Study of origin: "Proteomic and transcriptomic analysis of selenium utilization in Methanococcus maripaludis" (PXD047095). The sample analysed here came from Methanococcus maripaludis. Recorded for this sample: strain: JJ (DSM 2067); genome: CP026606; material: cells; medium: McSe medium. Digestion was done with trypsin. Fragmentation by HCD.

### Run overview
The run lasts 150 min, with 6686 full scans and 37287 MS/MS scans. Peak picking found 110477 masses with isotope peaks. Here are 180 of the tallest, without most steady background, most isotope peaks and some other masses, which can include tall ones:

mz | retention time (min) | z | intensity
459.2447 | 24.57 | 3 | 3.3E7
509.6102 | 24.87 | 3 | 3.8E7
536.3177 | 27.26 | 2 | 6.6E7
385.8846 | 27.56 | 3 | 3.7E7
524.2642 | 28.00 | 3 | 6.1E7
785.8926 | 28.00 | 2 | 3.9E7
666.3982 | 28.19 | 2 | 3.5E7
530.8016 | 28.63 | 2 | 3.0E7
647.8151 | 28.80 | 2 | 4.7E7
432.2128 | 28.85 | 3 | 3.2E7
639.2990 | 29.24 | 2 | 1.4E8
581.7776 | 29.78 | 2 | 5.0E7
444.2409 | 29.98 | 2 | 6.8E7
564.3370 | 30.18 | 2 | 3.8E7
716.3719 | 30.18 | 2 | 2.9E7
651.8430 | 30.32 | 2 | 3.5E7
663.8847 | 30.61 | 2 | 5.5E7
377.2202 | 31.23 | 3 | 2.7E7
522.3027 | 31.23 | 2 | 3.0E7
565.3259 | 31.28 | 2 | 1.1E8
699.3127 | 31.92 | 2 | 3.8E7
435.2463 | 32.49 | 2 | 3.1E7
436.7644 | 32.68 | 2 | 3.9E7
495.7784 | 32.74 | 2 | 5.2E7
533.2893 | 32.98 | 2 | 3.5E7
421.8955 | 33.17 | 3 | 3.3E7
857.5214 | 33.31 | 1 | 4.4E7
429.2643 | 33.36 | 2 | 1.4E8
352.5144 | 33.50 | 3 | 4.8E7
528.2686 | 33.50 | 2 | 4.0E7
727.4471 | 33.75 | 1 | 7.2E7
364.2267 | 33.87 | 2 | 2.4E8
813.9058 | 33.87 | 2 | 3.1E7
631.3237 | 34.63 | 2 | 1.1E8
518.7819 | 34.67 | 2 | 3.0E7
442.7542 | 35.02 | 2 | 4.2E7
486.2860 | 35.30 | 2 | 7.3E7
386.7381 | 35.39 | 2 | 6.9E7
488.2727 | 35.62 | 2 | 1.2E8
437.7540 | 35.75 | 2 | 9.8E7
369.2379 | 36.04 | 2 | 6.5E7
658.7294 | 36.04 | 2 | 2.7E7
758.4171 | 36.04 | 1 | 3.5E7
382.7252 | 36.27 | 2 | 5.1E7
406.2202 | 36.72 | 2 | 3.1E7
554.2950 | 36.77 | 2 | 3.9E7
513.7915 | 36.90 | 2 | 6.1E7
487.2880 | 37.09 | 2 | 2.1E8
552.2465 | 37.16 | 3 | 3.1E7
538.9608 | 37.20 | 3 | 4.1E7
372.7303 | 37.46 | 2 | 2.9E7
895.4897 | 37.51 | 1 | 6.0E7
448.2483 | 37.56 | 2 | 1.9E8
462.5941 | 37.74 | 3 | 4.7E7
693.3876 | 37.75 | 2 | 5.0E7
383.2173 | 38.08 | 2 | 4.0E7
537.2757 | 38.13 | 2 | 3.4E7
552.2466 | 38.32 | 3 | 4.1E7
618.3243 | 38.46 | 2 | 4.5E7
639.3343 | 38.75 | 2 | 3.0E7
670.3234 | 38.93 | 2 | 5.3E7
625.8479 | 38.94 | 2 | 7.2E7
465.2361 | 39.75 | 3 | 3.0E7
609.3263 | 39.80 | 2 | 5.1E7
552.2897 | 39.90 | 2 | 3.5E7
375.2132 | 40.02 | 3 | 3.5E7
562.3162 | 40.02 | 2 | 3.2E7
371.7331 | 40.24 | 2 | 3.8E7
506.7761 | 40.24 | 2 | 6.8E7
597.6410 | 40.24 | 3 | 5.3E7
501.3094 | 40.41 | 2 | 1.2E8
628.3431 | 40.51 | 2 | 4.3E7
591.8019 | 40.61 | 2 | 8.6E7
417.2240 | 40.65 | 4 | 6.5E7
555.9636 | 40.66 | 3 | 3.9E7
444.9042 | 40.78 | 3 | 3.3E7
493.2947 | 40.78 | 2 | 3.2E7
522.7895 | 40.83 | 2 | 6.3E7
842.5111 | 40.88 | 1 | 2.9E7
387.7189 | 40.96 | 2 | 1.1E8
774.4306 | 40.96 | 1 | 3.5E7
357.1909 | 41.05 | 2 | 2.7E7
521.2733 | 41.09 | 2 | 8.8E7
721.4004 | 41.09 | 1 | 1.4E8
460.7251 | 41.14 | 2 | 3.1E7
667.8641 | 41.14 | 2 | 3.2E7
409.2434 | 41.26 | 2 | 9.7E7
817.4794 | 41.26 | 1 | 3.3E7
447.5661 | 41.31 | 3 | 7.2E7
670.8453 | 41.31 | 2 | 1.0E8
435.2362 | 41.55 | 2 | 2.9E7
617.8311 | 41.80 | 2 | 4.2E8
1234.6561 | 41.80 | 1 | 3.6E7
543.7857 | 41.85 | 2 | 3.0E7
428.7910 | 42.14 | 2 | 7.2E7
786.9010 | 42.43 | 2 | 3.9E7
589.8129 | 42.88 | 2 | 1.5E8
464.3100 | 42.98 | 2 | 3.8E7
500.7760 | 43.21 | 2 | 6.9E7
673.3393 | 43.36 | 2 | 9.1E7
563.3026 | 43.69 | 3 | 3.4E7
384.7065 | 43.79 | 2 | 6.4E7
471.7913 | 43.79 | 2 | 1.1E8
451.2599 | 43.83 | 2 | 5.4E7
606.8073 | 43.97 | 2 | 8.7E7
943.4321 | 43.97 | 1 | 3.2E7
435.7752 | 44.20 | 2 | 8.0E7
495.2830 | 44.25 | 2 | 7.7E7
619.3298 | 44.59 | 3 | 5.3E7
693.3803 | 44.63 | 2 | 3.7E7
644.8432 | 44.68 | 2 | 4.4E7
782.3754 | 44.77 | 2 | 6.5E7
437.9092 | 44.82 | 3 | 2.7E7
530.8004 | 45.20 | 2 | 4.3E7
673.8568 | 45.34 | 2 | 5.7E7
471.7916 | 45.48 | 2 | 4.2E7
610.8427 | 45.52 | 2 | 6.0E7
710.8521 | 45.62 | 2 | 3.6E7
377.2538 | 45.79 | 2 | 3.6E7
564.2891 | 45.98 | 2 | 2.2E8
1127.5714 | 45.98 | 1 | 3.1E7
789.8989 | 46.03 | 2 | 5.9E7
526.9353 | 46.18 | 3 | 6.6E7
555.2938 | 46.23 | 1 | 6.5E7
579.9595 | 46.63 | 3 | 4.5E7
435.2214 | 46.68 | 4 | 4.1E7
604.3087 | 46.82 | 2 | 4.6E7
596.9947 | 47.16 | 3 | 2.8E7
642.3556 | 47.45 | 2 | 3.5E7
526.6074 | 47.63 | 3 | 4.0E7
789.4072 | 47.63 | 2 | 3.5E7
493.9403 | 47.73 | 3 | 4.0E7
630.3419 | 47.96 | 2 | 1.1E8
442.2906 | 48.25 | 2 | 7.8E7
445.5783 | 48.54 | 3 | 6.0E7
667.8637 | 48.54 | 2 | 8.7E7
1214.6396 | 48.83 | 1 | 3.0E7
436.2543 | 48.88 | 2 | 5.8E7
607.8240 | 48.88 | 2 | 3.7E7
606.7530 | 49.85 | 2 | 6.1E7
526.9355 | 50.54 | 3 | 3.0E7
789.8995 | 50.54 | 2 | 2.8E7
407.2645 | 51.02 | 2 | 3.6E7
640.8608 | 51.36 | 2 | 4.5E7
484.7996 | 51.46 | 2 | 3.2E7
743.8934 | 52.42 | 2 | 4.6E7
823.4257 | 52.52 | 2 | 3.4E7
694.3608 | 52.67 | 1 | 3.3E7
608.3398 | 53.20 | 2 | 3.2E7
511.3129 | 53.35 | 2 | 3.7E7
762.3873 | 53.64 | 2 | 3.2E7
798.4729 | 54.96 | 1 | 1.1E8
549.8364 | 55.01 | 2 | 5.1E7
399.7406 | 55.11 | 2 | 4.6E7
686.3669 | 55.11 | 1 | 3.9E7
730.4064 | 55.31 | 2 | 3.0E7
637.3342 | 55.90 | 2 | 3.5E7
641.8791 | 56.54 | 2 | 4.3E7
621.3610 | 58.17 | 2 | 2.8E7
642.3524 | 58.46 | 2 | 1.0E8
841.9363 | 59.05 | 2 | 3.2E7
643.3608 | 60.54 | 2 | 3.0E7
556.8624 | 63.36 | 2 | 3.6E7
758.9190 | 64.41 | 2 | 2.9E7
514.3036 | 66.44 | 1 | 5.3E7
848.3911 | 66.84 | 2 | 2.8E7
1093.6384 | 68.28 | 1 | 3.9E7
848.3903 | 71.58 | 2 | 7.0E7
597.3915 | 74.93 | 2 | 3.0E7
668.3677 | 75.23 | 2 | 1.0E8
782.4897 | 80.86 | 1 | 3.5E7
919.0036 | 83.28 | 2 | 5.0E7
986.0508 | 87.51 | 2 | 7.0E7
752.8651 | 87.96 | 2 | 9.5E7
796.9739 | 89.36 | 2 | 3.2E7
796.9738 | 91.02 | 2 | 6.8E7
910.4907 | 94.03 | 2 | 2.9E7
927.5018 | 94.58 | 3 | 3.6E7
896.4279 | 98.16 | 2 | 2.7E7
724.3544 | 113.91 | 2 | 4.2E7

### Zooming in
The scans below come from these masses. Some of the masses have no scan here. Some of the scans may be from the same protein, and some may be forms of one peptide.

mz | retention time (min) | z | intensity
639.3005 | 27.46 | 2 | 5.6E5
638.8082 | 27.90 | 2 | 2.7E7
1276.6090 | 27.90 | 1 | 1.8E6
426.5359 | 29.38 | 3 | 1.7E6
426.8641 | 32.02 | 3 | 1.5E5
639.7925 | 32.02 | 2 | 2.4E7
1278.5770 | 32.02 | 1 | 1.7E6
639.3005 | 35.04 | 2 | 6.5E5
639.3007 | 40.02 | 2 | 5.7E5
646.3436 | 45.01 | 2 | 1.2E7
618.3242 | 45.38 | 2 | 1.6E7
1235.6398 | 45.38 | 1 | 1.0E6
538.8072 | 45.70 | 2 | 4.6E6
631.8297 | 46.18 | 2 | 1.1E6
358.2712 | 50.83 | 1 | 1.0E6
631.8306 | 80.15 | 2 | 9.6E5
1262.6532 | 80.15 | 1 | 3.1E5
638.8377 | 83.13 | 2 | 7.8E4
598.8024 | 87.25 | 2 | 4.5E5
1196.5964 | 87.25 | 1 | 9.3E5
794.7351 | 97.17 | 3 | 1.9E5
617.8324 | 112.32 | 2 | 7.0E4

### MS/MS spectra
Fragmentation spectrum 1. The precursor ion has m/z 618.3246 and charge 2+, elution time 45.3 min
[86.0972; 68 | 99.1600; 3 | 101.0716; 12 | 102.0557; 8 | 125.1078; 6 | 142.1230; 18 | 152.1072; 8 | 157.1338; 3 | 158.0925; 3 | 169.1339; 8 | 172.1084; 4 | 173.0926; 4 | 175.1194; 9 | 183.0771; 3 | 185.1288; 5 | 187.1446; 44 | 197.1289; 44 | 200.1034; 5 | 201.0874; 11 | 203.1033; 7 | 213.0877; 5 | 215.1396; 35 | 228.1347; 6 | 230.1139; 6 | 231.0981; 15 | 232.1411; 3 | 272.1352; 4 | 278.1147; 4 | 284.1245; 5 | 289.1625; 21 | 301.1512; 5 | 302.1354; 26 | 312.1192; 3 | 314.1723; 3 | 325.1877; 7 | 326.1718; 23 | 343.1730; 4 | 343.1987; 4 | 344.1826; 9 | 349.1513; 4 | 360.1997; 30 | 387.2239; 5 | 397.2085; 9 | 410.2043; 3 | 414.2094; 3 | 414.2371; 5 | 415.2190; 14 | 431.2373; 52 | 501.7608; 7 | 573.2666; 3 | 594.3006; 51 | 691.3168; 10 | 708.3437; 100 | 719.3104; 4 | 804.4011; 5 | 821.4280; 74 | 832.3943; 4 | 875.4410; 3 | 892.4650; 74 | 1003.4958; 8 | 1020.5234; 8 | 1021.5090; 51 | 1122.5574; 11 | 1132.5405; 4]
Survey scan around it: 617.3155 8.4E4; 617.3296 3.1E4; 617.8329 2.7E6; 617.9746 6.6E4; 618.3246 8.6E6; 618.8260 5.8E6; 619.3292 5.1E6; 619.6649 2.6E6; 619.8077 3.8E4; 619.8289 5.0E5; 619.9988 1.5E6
Match: LTQ(+0.98)ALNYAAGGR, confident
Protein: Uncharacterized protein (DUF169 family) (HNP85_001352, A0A2L1CB44)
Fragment assignments: 86.0972: imm L/I, 157.1338: internal AL-28, 158.0925: y1-17, 173.0926: internal Q(+0.98)A-28, 175.1194: y1, 185.1288: internal AL, 187.1446: a2, 197.1289: b2-18, 200.1034: internal AAG, 201.0874: internal Q(+0.98)A, 203.1033: internal TQ(+0.98)-28, 213.0877: internal TQ(+0.98)-18, 215.1396: b2, 228.1347: internal LN, 231.0981: internal TQ(+0.98), 232.1411: y2, 272.1352: y3-17, 278.1147: internal NY, 284.1245: internal TQ(+0.98)A-18, 289.1625: y3, 302.1354: internal TQ(+0.98)A, 314.1723: internal Q(+0.98)AL, 326.1718: b3-18, 343.1730: y4-17, 344.1826: b3, 349.1513: internal NYA, 360.1997: y4, 387.2239: a4, 397.2085: b4-18, 414.2094: y5-17, 415.2190: b4, 431.2373: y5, 594.3006: y6, 691.3168: y7-17, 708.3437: y7, 804.4011: y8-17, 821.4280: y8, 875.4410: y9-17, 892.4650: y9, 1021.5090: y10, 1122.5574: y11

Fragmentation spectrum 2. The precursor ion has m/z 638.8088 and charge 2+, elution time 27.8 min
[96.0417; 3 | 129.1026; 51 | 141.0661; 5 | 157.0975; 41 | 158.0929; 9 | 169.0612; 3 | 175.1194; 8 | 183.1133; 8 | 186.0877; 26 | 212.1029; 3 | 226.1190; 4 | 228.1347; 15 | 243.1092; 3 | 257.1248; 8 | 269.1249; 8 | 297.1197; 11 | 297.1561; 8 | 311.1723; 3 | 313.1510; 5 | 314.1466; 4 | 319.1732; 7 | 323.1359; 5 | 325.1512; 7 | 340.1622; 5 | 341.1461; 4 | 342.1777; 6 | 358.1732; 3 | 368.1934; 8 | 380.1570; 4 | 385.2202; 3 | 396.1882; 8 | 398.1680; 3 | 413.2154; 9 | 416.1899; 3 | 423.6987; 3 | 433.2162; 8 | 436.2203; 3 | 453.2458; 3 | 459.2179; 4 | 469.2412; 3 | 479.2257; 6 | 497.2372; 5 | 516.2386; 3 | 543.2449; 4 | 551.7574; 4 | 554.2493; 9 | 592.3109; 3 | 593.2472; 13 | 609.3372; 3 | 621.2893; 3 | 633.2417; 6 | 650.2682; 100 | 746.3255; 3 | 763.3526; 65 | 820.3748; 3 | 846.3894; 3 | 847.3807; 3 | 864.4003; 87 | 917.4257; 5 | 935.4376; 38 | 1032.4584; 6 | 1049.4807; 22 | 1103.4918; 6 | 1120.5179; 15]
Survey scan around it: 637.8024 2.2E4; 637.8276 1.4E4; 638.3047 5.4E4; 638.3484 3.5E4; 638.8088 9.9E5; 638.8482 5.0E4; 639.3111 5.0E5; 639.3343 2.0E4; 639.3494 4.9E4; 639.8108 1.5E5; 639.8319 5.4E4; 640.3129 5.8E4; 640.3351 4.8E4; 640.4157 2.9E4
Match: GVANATLGC(+57.02)NGSR, confident
Protein: Uncharacterized protein (DUF169 family) (HNP85_001352, A0A2L1CB44)
Fragment assignments: 129.1026: a2, 157.0975: b2, 158.0929: y1-17, 175.1194: y1, 186.0877: internal AN, 228.1347: b3, 257.1248: internal ANA, 319.1732: y3, 325.1512: b4-17, 342.1777: b4, 358.1732: internal ANAT, 385.2202: a5, 396.1882: b5-17, 413.2154: b5, 416.1899: y4-17, 423.6987: y8-18^2, 433.2162: y4, 459.2179: y9-18^2, 497.2372: b6-17, 516.2386: y10-18^2, 551.7574: y11-18^2, 593.2472: y5, 609.3372: b7-18, 633.2417: y6-17, 650.2682: y6, 746.3255: y7-17, 763.3526: y7, 846.3894: y8-18, 847.3807: y8-17, 864.4003: y8, 917.4257: y9-18, 935.4376: y9, 1032.4584: y10-17, 1049.4807: y10, 1103.4918: y11-17, 1120.5179: y11

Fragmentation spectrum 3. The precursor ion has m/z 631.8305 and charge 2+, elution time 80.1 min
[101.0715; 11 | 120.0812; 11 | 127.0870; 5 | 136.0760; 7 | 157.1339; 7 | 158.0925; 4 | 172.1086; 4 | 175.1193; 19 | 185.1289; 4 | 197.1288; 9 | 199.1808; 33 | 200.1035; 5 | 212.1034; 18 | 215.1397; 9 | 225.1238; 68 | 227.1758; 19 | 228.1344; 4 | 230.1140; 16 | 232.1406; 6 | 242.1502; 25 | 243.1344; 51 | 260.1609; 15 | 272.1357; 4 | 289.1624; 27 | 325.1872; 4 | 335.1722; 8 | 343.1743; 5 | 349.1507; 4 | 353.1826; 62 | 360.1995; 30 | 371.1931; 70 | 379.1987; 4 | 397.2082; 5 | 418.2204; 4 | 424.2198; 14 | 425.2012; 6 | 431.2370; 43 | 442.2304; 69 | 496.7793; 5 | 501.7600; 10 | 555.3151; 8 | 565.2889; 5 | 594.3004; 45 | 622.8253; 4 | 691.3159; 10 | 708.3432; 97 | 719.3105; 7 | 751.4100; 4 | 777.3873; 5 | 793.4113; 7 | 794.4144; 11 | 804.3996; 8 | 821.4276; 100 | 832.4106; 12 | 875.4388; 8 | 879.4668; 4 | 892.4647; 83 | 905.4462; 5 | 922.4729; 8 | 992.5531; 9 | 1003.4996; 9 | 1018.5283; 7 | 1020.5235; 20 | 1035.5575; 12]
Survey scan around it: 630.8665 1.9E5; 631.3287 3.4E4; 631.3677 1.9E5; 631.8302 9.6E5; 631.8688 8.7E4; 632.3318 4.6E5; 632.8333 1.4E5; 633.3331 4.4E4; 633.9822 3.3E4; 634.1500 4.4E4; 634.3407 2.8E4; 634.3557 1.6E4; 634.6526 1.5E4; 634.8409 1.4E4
Relative to scan 1, the neutral mass is about 27.01 Da heavier. Shared peaks include that scan's y2, y3, y4, y5, y6, y7, y8 and y9. Shifted by that mass: scan 1's b3 to 371.1931, b4 to 442.2304.
Match: (+27.99)-LTQALNYAAGGR, probable or LT(+27.99)QALNYAAGGR, unlikely
Too few site-determining ions to place the modification firmly.
Protein: Uncharacterized protein (DUF169 family) (HNP85_001352, A0A2L1CB44)
Fragment assignments, taking the likeliest candidate: 101.0715: imm Q, 136.0760: imm Y, 157.1339: internal AL-28, 158.0925: y1-17, 172.1086: internal QA-28, 175.1193: y1, 185.1289: internal AL, 200.1035: internal QA, 212.1034: internal TQ-18, 215.1397: a2, 225.1238: b2-18, 228.1344: internal LN, 230.1140: internal TQ, 232.1406: y2, 243.1344: b2, 272.1357: y3-17, 289.1624: y3, 343.1743: y4-17, 349.1507: internal NYA, 353.1826: b3-18, 360.1995: y4, 371.1931: b3, 424.2198: b4-18, 425.2012: b4-17, 431.2370: y5, 442.2304: b4, 555.3151: b5, 594.3004: y6, 622.8253: precursor-18^2, 691.3159: y7-17, 708.3432: y7, 804.3996: y8-17, 821.4276: y8, 875.4388: y9-17, 892.4647: y9, 1003.4996: y10-17, 1020.5235: y10

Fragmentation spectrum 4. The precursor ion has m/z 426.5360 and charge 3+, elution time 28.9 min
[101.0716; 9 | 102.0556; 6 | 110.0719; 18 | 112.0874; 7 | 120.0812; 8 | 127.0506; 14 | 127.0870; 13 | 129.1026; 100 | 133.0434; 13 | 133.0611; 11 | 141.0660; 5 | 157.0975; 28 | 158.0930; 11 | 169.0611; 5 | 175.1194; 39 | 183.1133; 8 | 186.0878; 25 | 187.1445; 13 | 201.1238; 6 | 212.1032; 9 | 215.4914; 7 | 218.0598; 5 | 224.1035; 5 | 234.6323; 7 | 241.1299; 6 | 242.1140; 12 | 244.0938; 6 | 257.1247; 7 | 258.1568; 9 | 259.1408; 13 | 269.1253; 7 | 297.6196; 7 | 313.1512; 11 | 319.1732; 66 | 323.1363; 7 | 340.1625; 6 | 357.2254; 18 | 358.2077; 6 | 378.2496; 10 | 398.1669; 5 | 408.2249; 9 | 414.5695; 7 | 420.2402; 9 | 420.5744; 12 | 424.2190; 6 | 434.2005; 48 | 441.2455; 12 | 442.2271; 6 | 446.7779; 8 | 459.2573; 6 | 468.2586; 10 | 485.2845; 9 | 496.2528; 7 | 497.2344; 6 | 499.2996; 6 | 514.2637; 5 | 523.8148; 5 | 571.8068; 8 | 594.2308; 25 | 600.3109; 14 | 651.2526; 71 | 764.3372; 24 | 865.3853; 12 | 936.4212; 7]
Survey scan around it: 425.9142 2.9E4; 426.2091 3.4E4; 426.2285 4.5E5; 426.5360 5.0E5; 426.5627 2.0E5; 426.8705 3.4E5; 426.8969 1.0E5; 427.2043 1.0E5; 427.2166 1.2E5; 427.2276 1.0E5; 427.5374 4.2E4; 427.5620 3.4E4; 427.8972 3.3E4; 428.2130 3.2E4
Against scan 2, this peptide measures about 0.98 Da heavier. The peaks in common include that scan's b2, y1 and y3. Moved by the same mass: that scan's y4 to 434.2005, y5 to 594.2308, y6 to 651.2526, y7 to 764.3372, y8 to 865.3853.
Match: GVANATLGC(+57.02)N(+0.98)GSR, confident
Protein: Uncharacterized protein (DUF169 family) (HNP85_001352, A0A2L1CB44)
Fragment assignments: 112.0874: imm R-17, 129.1026: a2, 133.0434: imm C(cam), 157.0975: b2, 158.0930: y1-17, 175.1194: y1, 186.0878: internal AN, 218.0598: internal GC(+57.02), 257.1247: internal ANA, 297.6196: y5^2, 319.1732: y3, 434.2005: y4, 496.2528: b6-18, 497.2344: b6-17, 514.2637: b6, 594.2308: y5, 651.2526: y6, 764.3372: y7, 865.3853: y8, 936.4212: y9

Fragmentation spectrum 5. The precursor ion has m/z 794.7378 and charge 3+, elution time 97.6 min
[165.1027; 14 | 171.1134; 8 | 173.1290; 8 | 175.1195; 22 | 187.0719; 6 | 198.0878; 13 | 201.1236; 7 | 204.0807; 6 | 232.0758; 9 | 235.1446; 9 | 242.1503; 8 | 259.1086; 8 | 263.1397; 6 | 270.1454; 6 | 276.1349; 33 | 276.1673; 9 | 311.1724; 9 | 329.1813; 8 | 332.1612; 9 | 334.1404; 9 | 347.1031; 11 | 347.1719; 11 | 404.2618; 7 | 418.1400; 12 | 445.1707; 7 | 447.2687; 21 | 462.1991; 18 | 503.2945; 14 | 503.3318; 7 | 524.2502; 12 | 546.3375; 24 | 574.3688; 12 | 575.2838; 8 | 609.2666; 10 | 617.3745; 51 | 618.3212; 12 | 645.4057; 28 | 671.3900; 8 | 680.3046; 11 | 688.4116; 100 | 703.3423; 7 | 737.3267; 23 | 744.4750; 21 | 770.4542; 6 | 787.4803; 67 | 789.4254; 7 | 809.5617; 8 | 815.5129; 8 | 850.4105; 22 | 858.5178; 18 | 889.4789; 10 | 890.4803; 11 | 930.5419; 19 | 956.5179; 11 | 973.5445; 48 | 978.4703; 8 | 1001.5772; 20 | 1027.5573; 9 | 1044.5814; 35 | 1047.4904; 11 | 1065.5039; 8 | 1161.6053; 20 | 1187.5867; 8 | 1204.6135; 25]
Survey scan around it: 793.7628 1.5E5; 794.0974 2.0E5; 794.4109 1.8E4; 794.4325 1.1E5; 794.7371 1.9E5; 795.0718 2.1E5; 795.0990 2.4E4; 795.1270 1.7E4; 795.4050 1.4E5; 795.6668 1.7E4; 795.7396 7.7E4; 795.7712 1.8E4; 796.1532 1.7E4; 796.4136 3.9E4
Match: FQADFAGIQSLC(+57.02)ADAVAAVK(+43.01)TR, probable
Protein: Uncharacterized protein (DUF169 family) (HNP85_001352, A0A2L1CB44)
Fragment assignments: 171.1134: internal GI, 173.1290: internal SL-28, 175.1195: y1, 187.0719: internal AD, 201.1236: internal SL, 204.0807: internal C(+57.02)A-28, 232.0758: internal C(+57.02)A, 242.1503: internal IQ, 259.1086: b2-17, 276.1349: b2, 276.1673: y2, 311.1724: internal IQS-18, 329.1813: internal IQS, 334.1404: internal ADF, 347.1031: internal C(+57.02)AD, 347.1719: b3, 418.1400: internal C(+57.02)ADA, 445.1707: b4-17, 447.2687: y3, 462.1991: b4, 546.3375: y4, 609.2666: b5, 617.3745: y5, 671.3900: y6-17, 680.3046: b6, 688.4116: y6, 737.3267: b7, 770.4542: y7-17, 787.4803: y7, 850.4105: b8, 858.5178: y8, 956.5179: y9-17, 973.5445: y9, 978.4703: b9, 1027.5573: y10-17, 1044.5814: y10, 1047.4904: b10-18, 1065.5039: b10, 1187.5867: y11-17, 1204.6135: y11

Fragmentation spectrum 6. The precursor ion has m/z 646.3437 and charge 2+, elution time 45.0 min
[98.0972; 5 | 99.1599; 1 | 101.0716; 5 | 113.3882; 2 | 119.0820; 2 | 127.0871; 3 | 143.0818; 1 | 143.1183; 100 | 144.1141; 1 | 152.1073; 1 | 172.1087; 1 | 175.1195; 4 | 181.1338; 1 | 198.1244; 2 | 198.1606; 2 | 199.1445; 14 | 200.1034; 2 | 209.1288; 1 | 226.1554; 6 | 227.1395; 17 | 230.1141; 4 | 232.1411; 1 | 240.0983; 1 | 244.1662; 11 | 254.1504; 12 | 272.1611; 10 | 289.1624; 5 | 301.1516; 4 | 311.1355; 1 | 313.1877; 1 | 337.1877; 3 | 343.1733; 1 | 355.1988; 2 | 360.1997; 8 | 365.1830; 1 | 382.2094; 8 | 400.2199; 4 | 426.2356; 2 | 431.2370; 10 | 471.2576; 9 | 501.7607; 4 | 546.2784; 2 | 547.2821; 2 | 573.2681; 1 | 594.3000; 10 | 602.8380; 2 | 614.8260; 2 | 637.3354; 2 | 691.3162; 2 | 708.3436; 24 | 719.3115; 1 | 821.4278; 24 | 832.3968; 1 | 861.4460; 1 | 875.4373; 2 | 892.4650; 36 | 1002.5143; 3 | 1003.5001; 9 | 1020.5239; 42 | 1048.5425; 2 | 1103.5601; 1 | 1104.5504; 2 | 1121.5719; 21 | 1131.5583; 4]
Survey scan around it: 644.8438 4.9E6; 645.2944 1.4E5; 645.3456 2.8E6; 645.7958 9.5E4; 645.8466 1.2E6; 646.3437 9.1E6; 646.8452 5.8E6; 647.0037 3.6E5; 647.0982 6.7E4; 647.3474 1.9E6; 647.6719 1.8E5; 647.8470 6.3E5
Compared with scan 3, this peptide measures about 29.03 Da heavier. Recurring here: that scan's y3, y4, y5, y6, y7, y8, y9 and y10. Shifted by that mass: scan 3's b2 to 272.1611, b3 to 400.2199, b4 to 471.2576.
Match: (+57.02)-LTQALNYAAGGR, likely
Protein: Uncharacterized protein (DUF169 family) (HNP85_001352, A0A2L1CB44), if the peptide is right
Fragment assignments: 101.0716: imm Q, 143.0818: internal AA, 143.1183: a1, 172.1087: internal QA-28, 175.1195: y1, 200.1034: internal QA, 230.1141: internal TQ, 232.1411: y2, 244.1662: a2, 254.1504: b2-18, 272.1611: b2, 289.1624: y3, 301.1516: internal TQA, 313.1877: internal QAL, 343.1733: y4-17, 360.1997: y4, 382.2094: b3-18, 400.2199: b3, 431.2370: y5, 471.2576: b4, 594.3000: y6, 637.3354: precursor-18^2, 691.3162: y7-17, 708.3436: y7, 821.4278: y8, 861.4460: b7, 875.4373: y9-17, 892.4650: y9, 1003.5001: y10-17, 1020.5239: y10, 1103.5601: y11-18, 1104.5504: y11-17, 1121.5719: y11

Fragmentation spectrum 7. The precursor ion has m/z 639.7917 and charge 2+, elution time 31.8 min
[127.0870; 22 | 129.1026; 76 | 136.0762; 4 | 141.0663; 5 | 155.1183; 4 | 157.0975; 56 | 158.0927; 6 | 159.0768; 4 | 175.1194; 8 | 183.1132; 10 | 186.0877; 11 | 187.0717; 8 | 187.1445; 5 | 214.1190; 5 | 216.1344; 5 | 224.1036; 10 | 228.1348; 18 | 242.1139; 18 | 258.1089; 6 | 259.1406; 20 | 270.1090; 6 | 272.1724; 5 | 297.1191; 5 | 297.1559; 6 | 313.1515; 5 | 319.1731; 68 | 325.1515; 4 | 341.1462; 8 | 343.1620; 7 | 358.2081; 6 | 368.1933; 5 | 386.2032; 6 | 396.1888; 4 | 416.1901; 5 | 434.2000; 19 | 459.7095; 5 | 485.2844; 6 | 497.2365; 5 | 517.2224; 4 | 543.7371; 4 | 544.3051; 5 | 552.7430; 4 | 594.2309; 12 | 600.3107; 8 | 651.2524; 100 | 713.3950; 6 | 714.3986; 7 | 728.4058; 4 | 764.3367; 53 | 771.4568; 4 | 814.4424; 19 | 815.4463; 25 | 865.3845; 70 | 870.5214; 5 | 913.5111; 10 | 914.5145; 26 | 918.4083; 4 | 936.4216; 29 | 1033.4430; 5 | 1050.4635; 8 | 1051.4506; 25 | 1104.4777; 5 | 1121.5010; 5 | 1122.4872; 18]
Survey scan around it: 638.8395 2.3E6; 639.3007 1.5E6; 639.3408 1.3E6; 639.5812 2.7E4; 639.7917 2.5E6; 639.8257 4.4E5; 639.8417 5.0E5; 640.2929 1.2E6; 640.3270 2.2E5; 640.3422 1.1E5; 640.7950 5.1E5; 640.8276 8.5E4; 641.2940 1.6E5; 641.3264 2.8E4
Compared with scan 4, this peptide measures about 0.98 Da heavier. Shared peaks include that scan's y1, y3, y4, y5, y6, y7, y8 and y9.
Match: GVAN(+0.98)ATLGC(+57.02)N(+0.98)GSR, confident
Protein: Uncharacterized protein (DUF169 family) (HNP85_001352, A0A2L1CB44)
Fragment assignments: 129.1026: a2, 157.0975: b2, 158.0927: y1-17, 159.0768: internal AN(+0.98)-28, 175.1194: y1, 187.0717: internal AN(+0.98), 228.1348: b3, 258.1089: internal AN(+0.98)A, 319.1731: y3, 325.1515: b4-18, 343.1620: b4, 396.1888: b5-18, 416.1901: y4-18, 434.2000: y4, 459.7095: y9-18^2, 497.2365: b6-18, 517.2224: y10-18^2, 552.7430: y11-18^2, 594.2309: y5, 651.2524: y6, 764.3367: y7, 865.3845: y8, 918.4083: y9-18, 936.4216: y9, 1033.4430: y10-18, 1051.4506: y10, 1122.4872: y11

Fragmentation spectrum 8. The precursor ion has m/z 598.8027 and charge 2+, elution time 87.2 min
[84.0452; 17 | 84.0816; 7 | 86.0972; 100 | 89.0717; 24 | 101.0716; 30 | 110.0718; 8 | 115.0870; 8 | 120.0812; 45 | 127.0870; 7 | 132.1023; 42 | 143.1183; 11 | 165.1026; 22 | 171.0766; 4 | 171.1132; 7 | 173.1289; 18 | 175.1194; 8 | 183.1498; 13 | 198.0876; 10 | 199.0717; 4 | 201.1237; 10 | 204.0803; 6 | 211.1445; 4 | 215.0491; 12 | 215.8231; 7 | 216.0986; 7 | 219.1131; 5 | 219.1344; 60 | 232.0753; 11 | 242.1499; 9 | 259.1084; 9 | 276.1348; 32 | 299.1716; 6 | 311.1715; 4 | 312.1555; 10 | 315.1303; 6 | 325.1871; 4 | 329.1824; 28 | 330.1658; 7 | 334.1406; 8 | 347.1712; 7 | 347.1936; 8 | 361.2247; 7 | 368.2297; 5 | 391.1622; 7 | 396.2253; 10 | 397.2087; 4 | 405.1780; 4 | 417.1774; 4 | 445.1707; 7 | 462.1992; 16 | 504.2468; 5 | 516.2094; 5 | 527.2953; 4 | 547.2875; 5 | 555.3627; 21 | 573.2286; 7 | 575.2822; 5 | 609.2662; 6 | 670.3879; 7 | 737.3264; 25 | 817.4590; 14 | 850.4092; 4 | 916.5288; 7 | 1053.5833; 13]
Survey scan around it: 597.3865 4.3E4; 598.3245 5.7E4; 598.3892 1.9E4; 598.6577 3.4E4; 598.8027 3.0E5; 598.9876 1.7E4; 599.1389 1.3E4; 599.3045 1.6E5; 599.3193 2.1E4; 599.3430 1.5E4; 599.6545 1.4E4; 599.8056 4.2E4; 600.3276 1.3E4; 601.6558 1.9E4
Against scan 5, this peptide measures about 1185.60 Da lighter. Recurring here: that scan's b2, b3, b4, b5, b7 and b8.
Match: FQADFAGIQSL, confident
Protein: Uncharacterized protein (DUF169 family) (HNP85_001352, A0A2L1CB44)
Fragment assignments: 84.0452: imm Q-17, 86.0972: imm L/I, 101.0716: imm Q, 120.0812: imm F, 132.1023: y1, 143.1183: internal GI-28, 171.1132: internal GI, 198.0876: internal QS-18, 201.1237: y2-18, 216.0986: internal QS, 219.1131: internal FA, 219.1344: y2, 242.1499: internal IQ, 259.1084: b2-17, 276.1348: b2, 299.1716: internal GIQ, 315.1303: internal QAD, 329.1824: y3-18, 330.1658: y3-17, 334.1406: internal ADF, 347.1712: b3, 347.1936: y3, 391.1622: internal DFAG, 405.1780: internal ADFA, 445.1707: b4-17, 462.1992: b4, 609.2662: b5, 737.3264: b7, 850.4092: b8

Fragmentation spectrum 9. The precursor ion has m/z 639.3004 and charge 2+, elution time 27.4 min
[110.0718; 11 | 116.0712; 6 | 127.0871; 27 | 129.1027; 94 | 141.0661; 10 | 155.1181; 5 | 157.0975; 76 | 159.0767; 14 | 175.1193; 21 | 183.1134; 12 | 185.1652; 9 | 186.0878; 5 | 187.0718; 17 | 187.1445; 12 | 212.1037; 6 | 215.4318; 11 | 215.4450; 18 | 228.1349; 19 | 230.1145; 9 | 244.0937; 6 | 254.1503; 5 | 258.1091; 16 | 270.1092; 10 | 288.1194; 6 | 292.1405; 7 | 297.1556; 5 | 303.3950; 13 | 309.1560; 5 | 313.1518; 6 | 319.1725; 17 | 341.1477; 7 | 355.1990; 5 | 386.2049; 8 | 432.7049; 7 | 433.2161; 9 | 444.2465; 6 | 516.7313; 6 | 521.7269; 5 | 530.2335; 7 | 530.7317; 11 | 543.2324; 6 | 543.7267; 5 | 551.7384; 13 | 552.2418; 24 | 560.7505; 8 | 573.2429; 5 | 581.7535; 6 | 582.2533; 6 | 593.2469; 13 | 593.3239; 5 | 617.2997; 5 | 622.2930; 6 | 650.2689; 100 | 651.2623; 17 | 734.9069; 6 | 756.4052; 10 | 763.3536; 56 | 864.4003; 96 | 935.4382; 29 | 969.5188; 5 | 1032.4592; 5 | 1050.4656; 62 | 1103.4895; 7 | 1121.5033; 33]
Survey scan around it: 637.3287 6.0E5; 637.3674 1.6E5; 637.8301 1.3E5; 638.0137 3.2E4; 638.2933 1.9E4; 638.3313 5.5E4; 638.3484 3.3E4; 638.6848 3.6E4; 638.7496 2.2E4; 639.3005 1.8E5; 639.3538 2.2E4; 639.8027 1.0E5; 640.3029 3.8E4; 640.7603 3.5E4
The same neutral mass as scan 4, in a different charge state. A modification may sit on another residue here, which would move the fragments between the two sites. Recurring here: scan 4's b2, y1 and y3.
Match: GVAN(+0.98)ATLGC(+57.02)NGSR, confident
Protein: Uncharacterized protein (DUF169 family) (HNP85_001352, A0A2L1CB44)
Fragment assignments: 129.1027: a2, 157.0975: b2, 159.0767: internal AN(+0.98)-28, 175.1193: y1, 187.0718: internal AN(+0.98), 228.1349: b3, 258.1091: internal AN(+0.98)A, 270.1092: internal N(+0.98)AT-18, 288.1194: internal N(+0.98)AT, 319.1725: y3, 432.7049: y8^2, 433.2161: y4, 516.7313: y10-18^2, 593.2469: y5, 650.2689: y6, 763.3536: y7, 864.4003: y8, 935.4382: y9, 1032.4592: y10-18, 1050.4656: y10, 1103.4895: b12, 1121.5033: y11

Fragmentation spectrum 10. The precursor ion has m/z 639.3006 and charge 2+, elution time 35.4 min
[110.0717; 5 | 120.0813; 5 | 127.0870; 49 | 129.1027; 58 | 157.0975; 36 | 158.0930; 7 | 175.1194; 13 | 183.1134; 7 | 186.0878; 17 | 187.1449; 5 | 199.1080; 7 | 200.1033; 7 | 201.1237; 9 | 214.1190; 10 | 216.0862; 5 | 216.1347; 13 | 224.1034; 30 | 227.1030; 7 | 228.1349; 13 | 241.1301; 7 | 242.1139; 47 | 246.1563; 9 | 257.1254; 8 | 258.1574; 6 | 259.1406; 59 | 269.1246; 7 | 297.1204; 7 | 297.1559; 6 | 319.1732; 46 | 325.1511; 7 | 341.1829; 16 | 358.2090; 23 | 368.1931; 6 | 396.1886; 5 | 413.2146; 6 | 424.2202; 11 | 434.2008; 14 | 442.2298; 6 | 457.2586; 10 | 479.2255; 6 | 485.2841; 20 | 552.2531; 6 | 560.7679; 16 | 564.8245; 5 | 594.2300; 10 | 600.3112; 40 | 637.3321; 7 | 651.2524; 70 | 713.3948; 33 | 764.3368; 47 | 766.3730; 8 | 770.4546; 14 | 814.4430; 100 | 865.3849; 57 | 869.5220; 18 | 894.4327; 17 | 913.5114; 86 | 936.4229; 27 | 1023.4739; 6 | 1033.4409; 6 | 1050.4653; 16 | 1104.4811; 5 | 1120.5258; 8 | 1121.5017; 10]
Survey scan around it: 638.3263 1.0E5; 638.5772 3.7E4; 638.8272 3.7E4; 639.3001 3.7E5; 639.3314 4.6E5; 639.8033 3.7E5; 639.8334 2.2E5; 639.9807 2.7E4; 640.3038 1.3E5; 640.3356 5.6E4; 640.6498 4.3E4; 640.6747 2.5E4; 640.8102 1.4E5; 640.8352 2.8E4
The same precursor as scan 9, but 8 min later. A modification may sit on another residue here, which would move the fragments between the two sites. Recurring here: scan 9's b2, b3, y1, y3, y10 and y11.
Match: GVANATLGC(+57.02)N(+0.98)GSR, confident
Protein: Uncharacterized protein (DUF169 family) (HNP85_001352, A0A2L1CB44)
Fragment assignments: 129.1027: a2, 157.0975: b2, 158.0930: y1-17, 175.1194: y1, 228.1349: b3, 257.1254: internal ANA, 319.1732: y3, 325.1511: b4-17, 396.1886: b5-17, 413.2146: b5, 434.2008: y4, 552.2531: y11-18^2, 594.2300: y5, 651.2524: y6, 764.3368: y7, 865.3849: y8, 936.4229: y9, 1033.4409: y10-17, 1050.4653: y10, 1104.4811: y11-17, 1121.5017: y11

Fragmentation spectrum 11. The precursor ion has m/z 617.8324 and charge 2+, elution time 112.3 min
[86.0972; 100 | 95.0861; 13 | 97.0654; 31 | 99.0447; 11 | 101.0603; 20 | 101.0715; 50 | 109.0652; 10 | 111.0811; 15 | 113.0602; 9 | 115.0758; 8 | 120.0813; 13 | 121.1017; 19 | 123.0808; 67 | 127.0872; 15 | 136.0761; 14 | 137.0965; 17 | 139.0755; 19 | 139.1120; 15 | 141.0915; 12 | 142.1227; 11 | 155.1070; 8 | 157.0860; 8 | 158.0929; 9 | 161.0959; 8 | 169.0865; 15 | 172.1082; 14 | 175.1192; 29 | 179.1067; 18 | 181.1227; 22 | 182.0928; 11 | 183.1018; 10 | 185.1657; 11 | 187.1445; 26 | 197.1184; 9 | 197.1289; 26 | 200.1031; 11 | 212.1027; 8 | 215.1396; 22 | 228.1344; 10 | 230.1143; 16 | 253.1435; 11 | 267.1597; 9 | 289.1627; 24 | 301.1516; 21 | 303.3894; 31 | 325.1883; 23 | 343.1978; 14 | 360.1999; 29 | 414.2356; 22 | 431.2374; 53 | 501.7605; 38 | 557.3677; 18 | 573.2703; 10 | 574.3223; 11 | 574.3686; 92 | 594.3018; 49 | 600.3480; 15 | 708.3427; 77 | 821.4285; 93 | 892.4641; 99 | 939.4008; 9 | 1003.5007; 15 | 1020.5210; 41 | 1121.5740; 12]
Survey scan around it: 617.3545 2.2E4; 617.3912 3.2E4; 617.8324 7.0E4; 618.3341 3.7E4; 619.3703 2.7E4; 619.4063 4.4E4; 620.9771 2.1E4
Relative to scan 1, the neutral mass is about 0.98 Da lighter. The peaks in common include scan 1's y1, y3, y4, y5, y6, y7, y8 and y9. Moved by the same mass: scan 1's b3 to 343.1978, b4 to 414.2356, y10 to 1020.5210, y11 to 1121.5740.
Match: LTQALNYAAGGR, confident
Protein: Uncharacterized protein (DUF169 family) (HNP85_001352, A0A2L1CB44)
Fragment assignments: 86.0972: imm L/I, 101.0715: imm Q, 136.0761: imm Y, 158.0929: y1-17, 172.1082: internal QA-28, 175.1192: y1, 187.1445: a2, 197.1289: b2-18, 200.1031: internal QA, 212.1027: internal TQ-18, 215.1396: b2, 228.1344: internal LN, 230.1143: internal TQ, 289.1627: y3, 301.1516: internal TQA, 325.1883: b3-18, 343.1978: b3, 360.1999: y4, 414.2356: b4, 431.2374: y5, 594.3018: y6, 708.3427: y7, 821.4285: y8, 892.4641: y9, 1020.5210: y10, 1121.5740: y11

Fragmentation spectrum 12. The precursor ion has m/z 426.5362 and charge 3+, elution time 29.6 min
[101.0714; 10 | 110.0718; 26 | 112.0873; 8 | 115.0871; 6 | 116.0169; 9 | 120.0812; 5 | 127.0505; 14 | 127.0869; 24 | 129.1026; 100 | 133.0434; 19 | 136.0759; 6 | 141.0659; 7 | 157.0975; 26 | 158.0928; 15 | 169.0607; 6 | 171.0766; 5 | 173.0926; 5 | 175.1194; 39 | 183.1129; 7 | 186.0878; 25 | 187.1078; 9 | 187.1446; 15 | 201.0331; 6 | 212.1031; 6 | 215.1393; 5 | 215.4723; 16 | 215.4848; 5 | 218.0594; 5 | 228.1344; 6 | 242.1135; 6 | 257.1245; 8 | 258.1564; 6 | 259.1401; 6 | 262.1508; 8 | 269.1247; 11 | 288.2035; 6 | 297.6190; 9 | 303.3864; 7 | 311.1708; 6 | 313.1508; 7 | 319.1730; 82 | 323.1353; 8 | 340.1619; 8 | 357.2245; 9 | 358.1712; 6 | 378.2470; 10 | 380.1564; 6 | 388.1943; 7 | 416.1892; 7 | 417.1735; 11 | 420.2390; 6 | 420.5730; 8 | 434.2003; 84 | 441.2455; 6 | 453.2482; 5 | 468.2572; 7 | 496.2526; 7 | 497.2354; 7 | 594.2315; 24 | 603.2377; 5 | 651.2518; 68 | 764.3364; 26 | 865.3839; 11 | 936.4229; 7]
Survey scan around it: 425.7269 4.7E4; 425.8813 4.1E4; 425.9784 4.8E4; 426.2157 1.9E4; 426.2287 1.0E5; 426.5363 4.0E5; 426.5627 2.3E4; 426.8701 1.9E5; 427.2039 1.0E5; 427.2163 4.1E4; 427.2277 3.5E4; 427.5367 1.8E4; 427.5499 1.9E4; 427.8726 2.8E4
The same neutral mass as scan 10, at another charge, but 6 min earlier. The peaks in common include scan 10's y1, y3, y4, y5, y6, y7, y8 and y9.
Match: GVANATLGC(+57.02)N(+0.98)GSR, confident
Protein: Uncharacterized protein (DUF169 family) (HNP85_001352, A0A2L1CB44)
Fragment assignments: 112.0873: imm R-17, 129.1026: a2, 133.0434: imm C(cam), 157.0975: b2, 158.0928: y1-17, 173.0926: internal AT, 175.1194: y1, 186.0878: internal AN, 187.1446: internal TL-28, 215.1393: internal TL, 218.0594: internal GC(+57.02), 228.1344: b3, 257.1245: internal ANA, 262.1508: y2, 297.6190: y5^2, 319.1730: y3, 358.1712: internal ANAT, 416.1892: y4-18, 417.1735: y4-17, 434.2003: y4, 496.2526: b6-18, 497.2354: b6-17, 594.2315: y5, 651.2518: y6, 764.3364: y7, 865.3839: y8, 936.4229: y9

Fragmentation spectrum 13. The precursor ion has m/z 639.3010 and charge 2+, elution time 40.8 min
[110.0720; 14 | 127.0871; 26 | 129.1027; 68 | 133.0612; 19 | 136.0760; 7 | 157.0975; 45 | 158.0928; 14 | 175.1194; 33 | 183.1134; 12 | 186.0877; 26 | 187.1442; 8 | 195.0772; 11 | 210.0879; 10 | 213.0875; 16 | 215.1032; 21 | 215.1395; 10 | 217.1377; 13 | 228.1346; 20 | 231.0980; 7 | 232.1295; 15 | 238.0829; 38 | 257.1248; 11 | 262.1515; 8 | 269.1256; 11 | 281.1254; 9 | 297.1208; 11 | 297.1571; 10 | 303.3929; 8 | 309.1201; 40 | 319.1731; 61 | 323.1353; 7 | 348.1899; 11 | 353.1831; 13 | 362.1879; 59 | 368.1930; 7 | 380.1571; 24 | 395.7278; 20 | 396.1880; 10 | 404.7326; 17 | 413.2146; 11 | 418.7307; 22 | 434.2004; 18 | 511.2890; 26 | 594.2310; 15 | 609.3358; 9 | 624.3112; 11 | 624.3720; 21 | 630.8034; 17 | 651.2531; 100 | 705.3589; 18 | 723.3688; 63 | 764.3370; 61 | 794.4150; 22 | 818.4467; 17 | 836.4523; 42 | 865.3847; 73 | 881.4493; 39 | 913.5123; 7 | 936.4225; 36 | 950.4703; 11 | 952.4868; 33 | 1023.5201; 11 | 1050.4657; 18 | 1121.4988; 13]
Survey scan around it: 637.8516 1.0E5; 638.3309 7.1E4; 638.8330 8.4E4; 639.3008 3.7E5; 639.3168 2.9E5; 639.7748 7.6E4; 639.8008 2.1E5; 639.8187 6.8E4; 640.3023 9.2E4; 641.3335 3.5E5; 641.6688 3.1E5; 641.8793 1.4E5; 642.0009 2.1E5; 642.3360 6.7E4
The same neutral mass as scan 12, at another charge, but 11 min later. The peaks in common include scan 12's y2, y3, y4, y5, y6, y7, y8 and y9.
Match: GVANATLGC(+57.02)N(+0.98)GSR, confident
Protein: Uncharacterized protein (DUF169 family) (HNP85_001352, A0A2L1CB44)
Fragment assignments: 129.1027: a2, 157.0975: b2, 158.0928: y1-17, 175.1194: y1, 186.0877: internal AN, 187.1442: internal TL-28, 215.1395: internal TL, 228.1346: b3, 257.1248: internal ANA, 262.1515: y2, 319.1731: y3, 396.1880: b5-17, 413.2146: b5, 434.2004: y4, 594.2310: y5, 609.3358: b7-18, 651.2531: y6, 764.3370: y7, 865.3847: y8, 936.4225: y9, 1050.4657: y10, 1121.4988: y11

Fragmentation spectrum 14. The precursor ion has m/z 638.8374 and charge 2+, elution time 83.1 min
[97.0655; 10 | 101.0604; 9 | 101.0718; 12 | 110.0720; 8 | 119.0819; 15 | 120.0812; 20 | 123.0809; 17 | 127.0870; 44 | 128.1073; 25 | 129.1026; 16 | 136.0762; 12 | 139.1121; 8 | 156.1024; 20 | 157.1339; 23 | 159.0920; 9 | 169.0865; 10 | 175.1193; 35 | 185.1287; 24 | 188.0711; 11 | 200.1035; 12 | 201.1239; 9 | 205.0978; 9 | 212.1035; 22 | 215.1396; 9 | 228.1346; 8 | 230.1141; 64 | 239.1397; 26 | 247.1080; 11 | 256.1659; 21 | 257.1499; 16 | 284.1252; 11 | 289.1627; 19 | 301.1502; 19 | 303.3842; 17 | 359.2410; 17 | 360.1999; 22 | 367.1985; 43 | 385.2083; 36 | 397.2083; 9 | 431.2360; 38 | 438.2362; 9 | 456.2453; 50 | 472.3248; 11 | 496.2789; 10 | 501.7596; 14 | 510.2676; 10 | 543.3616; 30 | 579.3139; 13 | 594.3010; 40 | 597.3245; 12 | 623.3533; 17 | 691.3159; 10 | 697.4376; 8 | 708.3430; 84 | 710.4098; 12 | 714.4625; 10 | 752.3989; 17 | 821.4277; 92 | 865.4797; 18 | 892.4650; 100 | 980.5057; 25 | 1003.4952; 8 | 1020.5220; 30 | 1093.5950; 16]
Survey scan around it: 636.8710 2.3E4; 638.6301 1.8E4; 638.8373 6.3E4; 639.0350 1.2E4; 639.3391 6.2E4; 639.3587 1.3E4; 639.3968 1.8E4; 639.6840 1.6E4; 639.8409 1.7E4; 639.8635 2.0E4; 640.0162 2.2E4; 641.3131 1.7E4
Relative to scan 11, this peptide measures about 42.01 Da heavier. The peaks in common include scan 11's y3, y4, y5, y6, y7, y8, y9 and y10. Shifted by that mass: scan 11's b2 to 257.1499, b3 to 385.2083, b4 to 456.2453.
Match: (+42.01)-LTQALNYAAGGR, probable
Protein: Uncharacterized protein (DUF169 family) (HNP85_001352, A0A2L1CB44)
Fragment assignments: 101.0718: imm Q, 128.1073: a1, 136.0762: imm Y, 156.1024: b1, 157.1339: internal AL-28, 175.1193: y1, 185.1287: internal AL, 200.1035: internal QA, 212.1035: internal TQ-18, 228.1346: internal LN, 230.1141: internal TQ, 239.1397: b2-18, 257.1499: b2, 289.1627: y3, 301.1502: internal TQA, 360.1999: y4, 367.1985: b3-18, 385.2083: b3, 431.2360: y5, 438.2362: b4-18, 456.2453: b4, 594.3010: y6, 691.3159: y7-17, 708.3430: y7, 821.4277: y8, 892.4650: y9, 1003.4952: y10-17, 1020.5220: y10

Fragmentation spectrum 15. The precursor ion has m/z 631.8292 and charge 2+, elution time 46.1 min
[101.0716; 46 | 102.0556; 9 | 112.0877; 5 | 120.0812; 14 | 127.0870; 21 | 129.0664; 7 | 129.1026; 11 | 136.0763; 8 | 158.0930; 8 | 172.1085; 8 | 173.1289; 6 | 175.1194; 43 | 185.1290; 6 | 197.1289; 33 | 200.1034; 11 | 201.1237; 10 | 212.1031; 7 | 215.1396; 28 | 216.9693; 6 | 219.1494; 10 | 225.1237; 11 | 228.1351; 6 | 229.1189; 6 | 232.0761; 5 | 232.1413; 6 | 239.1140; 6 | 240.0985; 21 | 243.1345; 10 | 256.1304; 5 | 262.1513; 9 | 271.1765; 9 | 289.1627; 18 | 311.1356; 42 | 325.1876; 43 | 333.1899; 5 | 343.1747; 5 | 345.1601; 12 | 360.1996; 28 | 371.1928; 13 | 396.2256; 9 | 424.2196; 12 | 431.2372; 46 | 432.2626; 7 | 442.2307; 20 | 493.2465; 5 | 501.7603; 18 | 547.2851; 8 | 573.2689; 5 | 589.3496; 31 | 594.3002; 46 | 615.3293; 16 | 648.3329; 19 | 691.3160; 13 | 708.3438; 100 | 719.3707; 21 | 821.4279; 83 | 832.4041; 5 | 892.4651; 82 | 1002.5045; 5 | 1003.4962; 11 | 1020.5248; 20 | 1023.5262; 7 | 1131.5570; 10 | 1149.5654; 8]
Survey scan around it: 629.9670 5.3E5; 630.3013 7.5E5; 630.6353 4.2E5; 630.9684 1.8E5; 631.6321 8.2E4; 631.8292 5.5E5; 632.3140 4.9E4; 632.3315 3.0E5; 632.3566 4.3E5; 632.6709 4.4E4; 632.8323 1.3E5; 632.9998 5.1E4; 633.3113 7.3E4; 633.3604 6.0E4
The same precursor as scan 3, but 34 min earlier. A modification may sit on another residue here, which would move the fragments between the two sites. Recurring here: that scan's y3, y4, y5, y6, y7, y8, y9 and y10.
Match: LT(+27.99)QALNYAAGGR, possible or (+27.99)-LTQALNYAAGGR, unlikely
Too few site-determining ions to place the modification firmly.
Protein: Uncharacterized protein (DUF169 family) (HNP85_001352, A0A2L1CB44)
Fragment assignments, taking the likeliest candidate: 101.0716: imm Q, 112.0877: imm R-17, 129.0664: internal AG, 136.0763: imm Y, 158.0930: y1-17, 172.1085: internal QA-28, 175.1194: y1, 185.1290: internal AL, 200.1034: internal QA, 215.1396: a2, 225.1237: b2-18, 228.1351: internal LN, 232.1413: y2, 243.1345: b2, 289.1627: y3, 343.1747: y4-17, 360.1996: y4, 371.1928: b3, 424.2196: b4-18, 431.2372: y5, 442.2307: b4, 594.3002: y6, 691.3160: y7-17, 708.3438: y7, 821.4279: y8, 892.4651: y9, 1003.4962: y10-17, 1020.5248: y10, 1131.5570: y11-18, 1149.5654: y11

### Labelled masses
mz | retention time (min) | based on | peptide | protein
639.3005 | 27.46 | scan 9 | GVAN(+0.98)ATLGC(+57.02)NGSR | Uncharacterized protein (DUF169 family) (A0A2L1CB44)
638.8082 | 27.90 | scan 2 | GVANATLGC(+57.02)NGSR | Uncharacterized protein (DUF169 family) (A0A2L1CB44)
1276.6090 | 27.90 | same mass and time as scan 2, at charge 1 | GVANATLGC(+57.02)NGSR | Uncharacterized protein (DUF169 family) (A0A2L1CB44)
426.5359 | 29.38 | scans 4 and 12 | GVANATLGC(+57.02)N(+0.98)GSR | Uncharacterized protein (DUF169 family) (A0A2L1CB44)
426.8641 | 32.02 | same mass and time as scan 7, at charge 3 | GVAN(+0.98)ATLGC(+57.02)N(+0.98)GSR | Uncharacterized protein (DUF169 family) (A0A2L1CB44)
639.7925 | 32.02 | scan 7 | GVAN(+0.98)ATLGC(+57.02)N(+0.98)GSR | Uncharacterized protein (DUF169 family) (A0A2L1CB44)
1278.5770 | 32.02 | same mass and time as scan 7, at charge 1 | GVAN(+0.98)ATLGC(+57.02)N(+0.98)GSR | Uncharacterized protein (DUF169 family) (A0A2L1CB44)
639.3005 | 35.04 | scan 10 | GVANATLGC(+57.02)N(+0.98)GSR | Uncharacterized protein (DUF169 family) (A0A2L1CB44)
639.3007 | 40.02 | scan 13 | GVANATLGC(+57.02)N(+0.98)GSR | Uncharacterized protein (DUF169 family) (A0A2L1CB44)
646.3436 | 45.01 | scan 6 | (+57.02)-LTQALNYAAGGR (uncertain) | Uncharacterized protein (DUF169 family) (A0A2L1CB44), if the peptide is right
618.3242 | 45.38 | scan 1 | LTQ(+0.98)ALNYAAGGR | Uncharacterized protein (DUF169 family) (A0A2L1CB44)
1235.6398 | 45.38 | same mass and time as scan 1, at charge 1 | LTQ(+0.98)ALNYAAGGR | Uncharacterized protein (DUF169 family) (A0A2L1CB44)
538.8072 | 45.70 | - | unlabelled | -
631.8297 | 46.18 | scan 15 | LT(+27.99)QALNYAAGGR (site uncertain) | Uncharacterized protein (DUF169 family) (A0A2L1CB44)
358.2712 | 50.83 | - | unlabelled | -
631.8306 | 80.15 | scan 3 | (+27.99)-LTQALNYAAGGR (site uncertain) | Uncharacterized protein (DUF169 family) (A0A2L1CB44)
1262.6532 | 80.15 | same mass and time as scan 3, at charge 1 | (+27.99)-LTQALNYAAGGR (site uncertain) | Uncharacterized protein (DUF169 family) (A0A2L1CB44)
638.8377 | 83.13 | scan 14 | (+42.01)-LTQALNYAAGGR | Uncharacterized protein (DUF169 family) (A0A2L1CB44)
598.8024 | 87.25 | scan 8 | FQADFAGIQSL | Uncharacterized protein (DUF169 family) (A0A2L1CB44)
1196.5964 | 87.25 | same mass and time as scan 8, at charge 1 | FQADFAGIQSL | Uncharacterized protein (DUF169 family) (A0A2L1CB44)
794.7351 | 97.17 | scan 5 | FQADFAGIQSLC(+57.02)ADAVAAVK(+43.01)TR | Uncharacterized protein (DUF169 family) (A0A2L1CB44)
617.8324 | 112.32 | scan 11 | LTQALNYAAGGR | Uncharacterized protein (DUF169 family) (A0A2L1CB44)

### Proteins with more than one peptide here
- Scans 1, 2, 3, 4, 5, 7, 8, 9, 10, 11, 12, 13, 14 and 15: 4 peptides of Uncharacterized protein (DUF169 family) (HNP85_001352, A0A2L1CB44). These scans cover residues 150-196 of its 230 residues. Scan 6 may belong here too.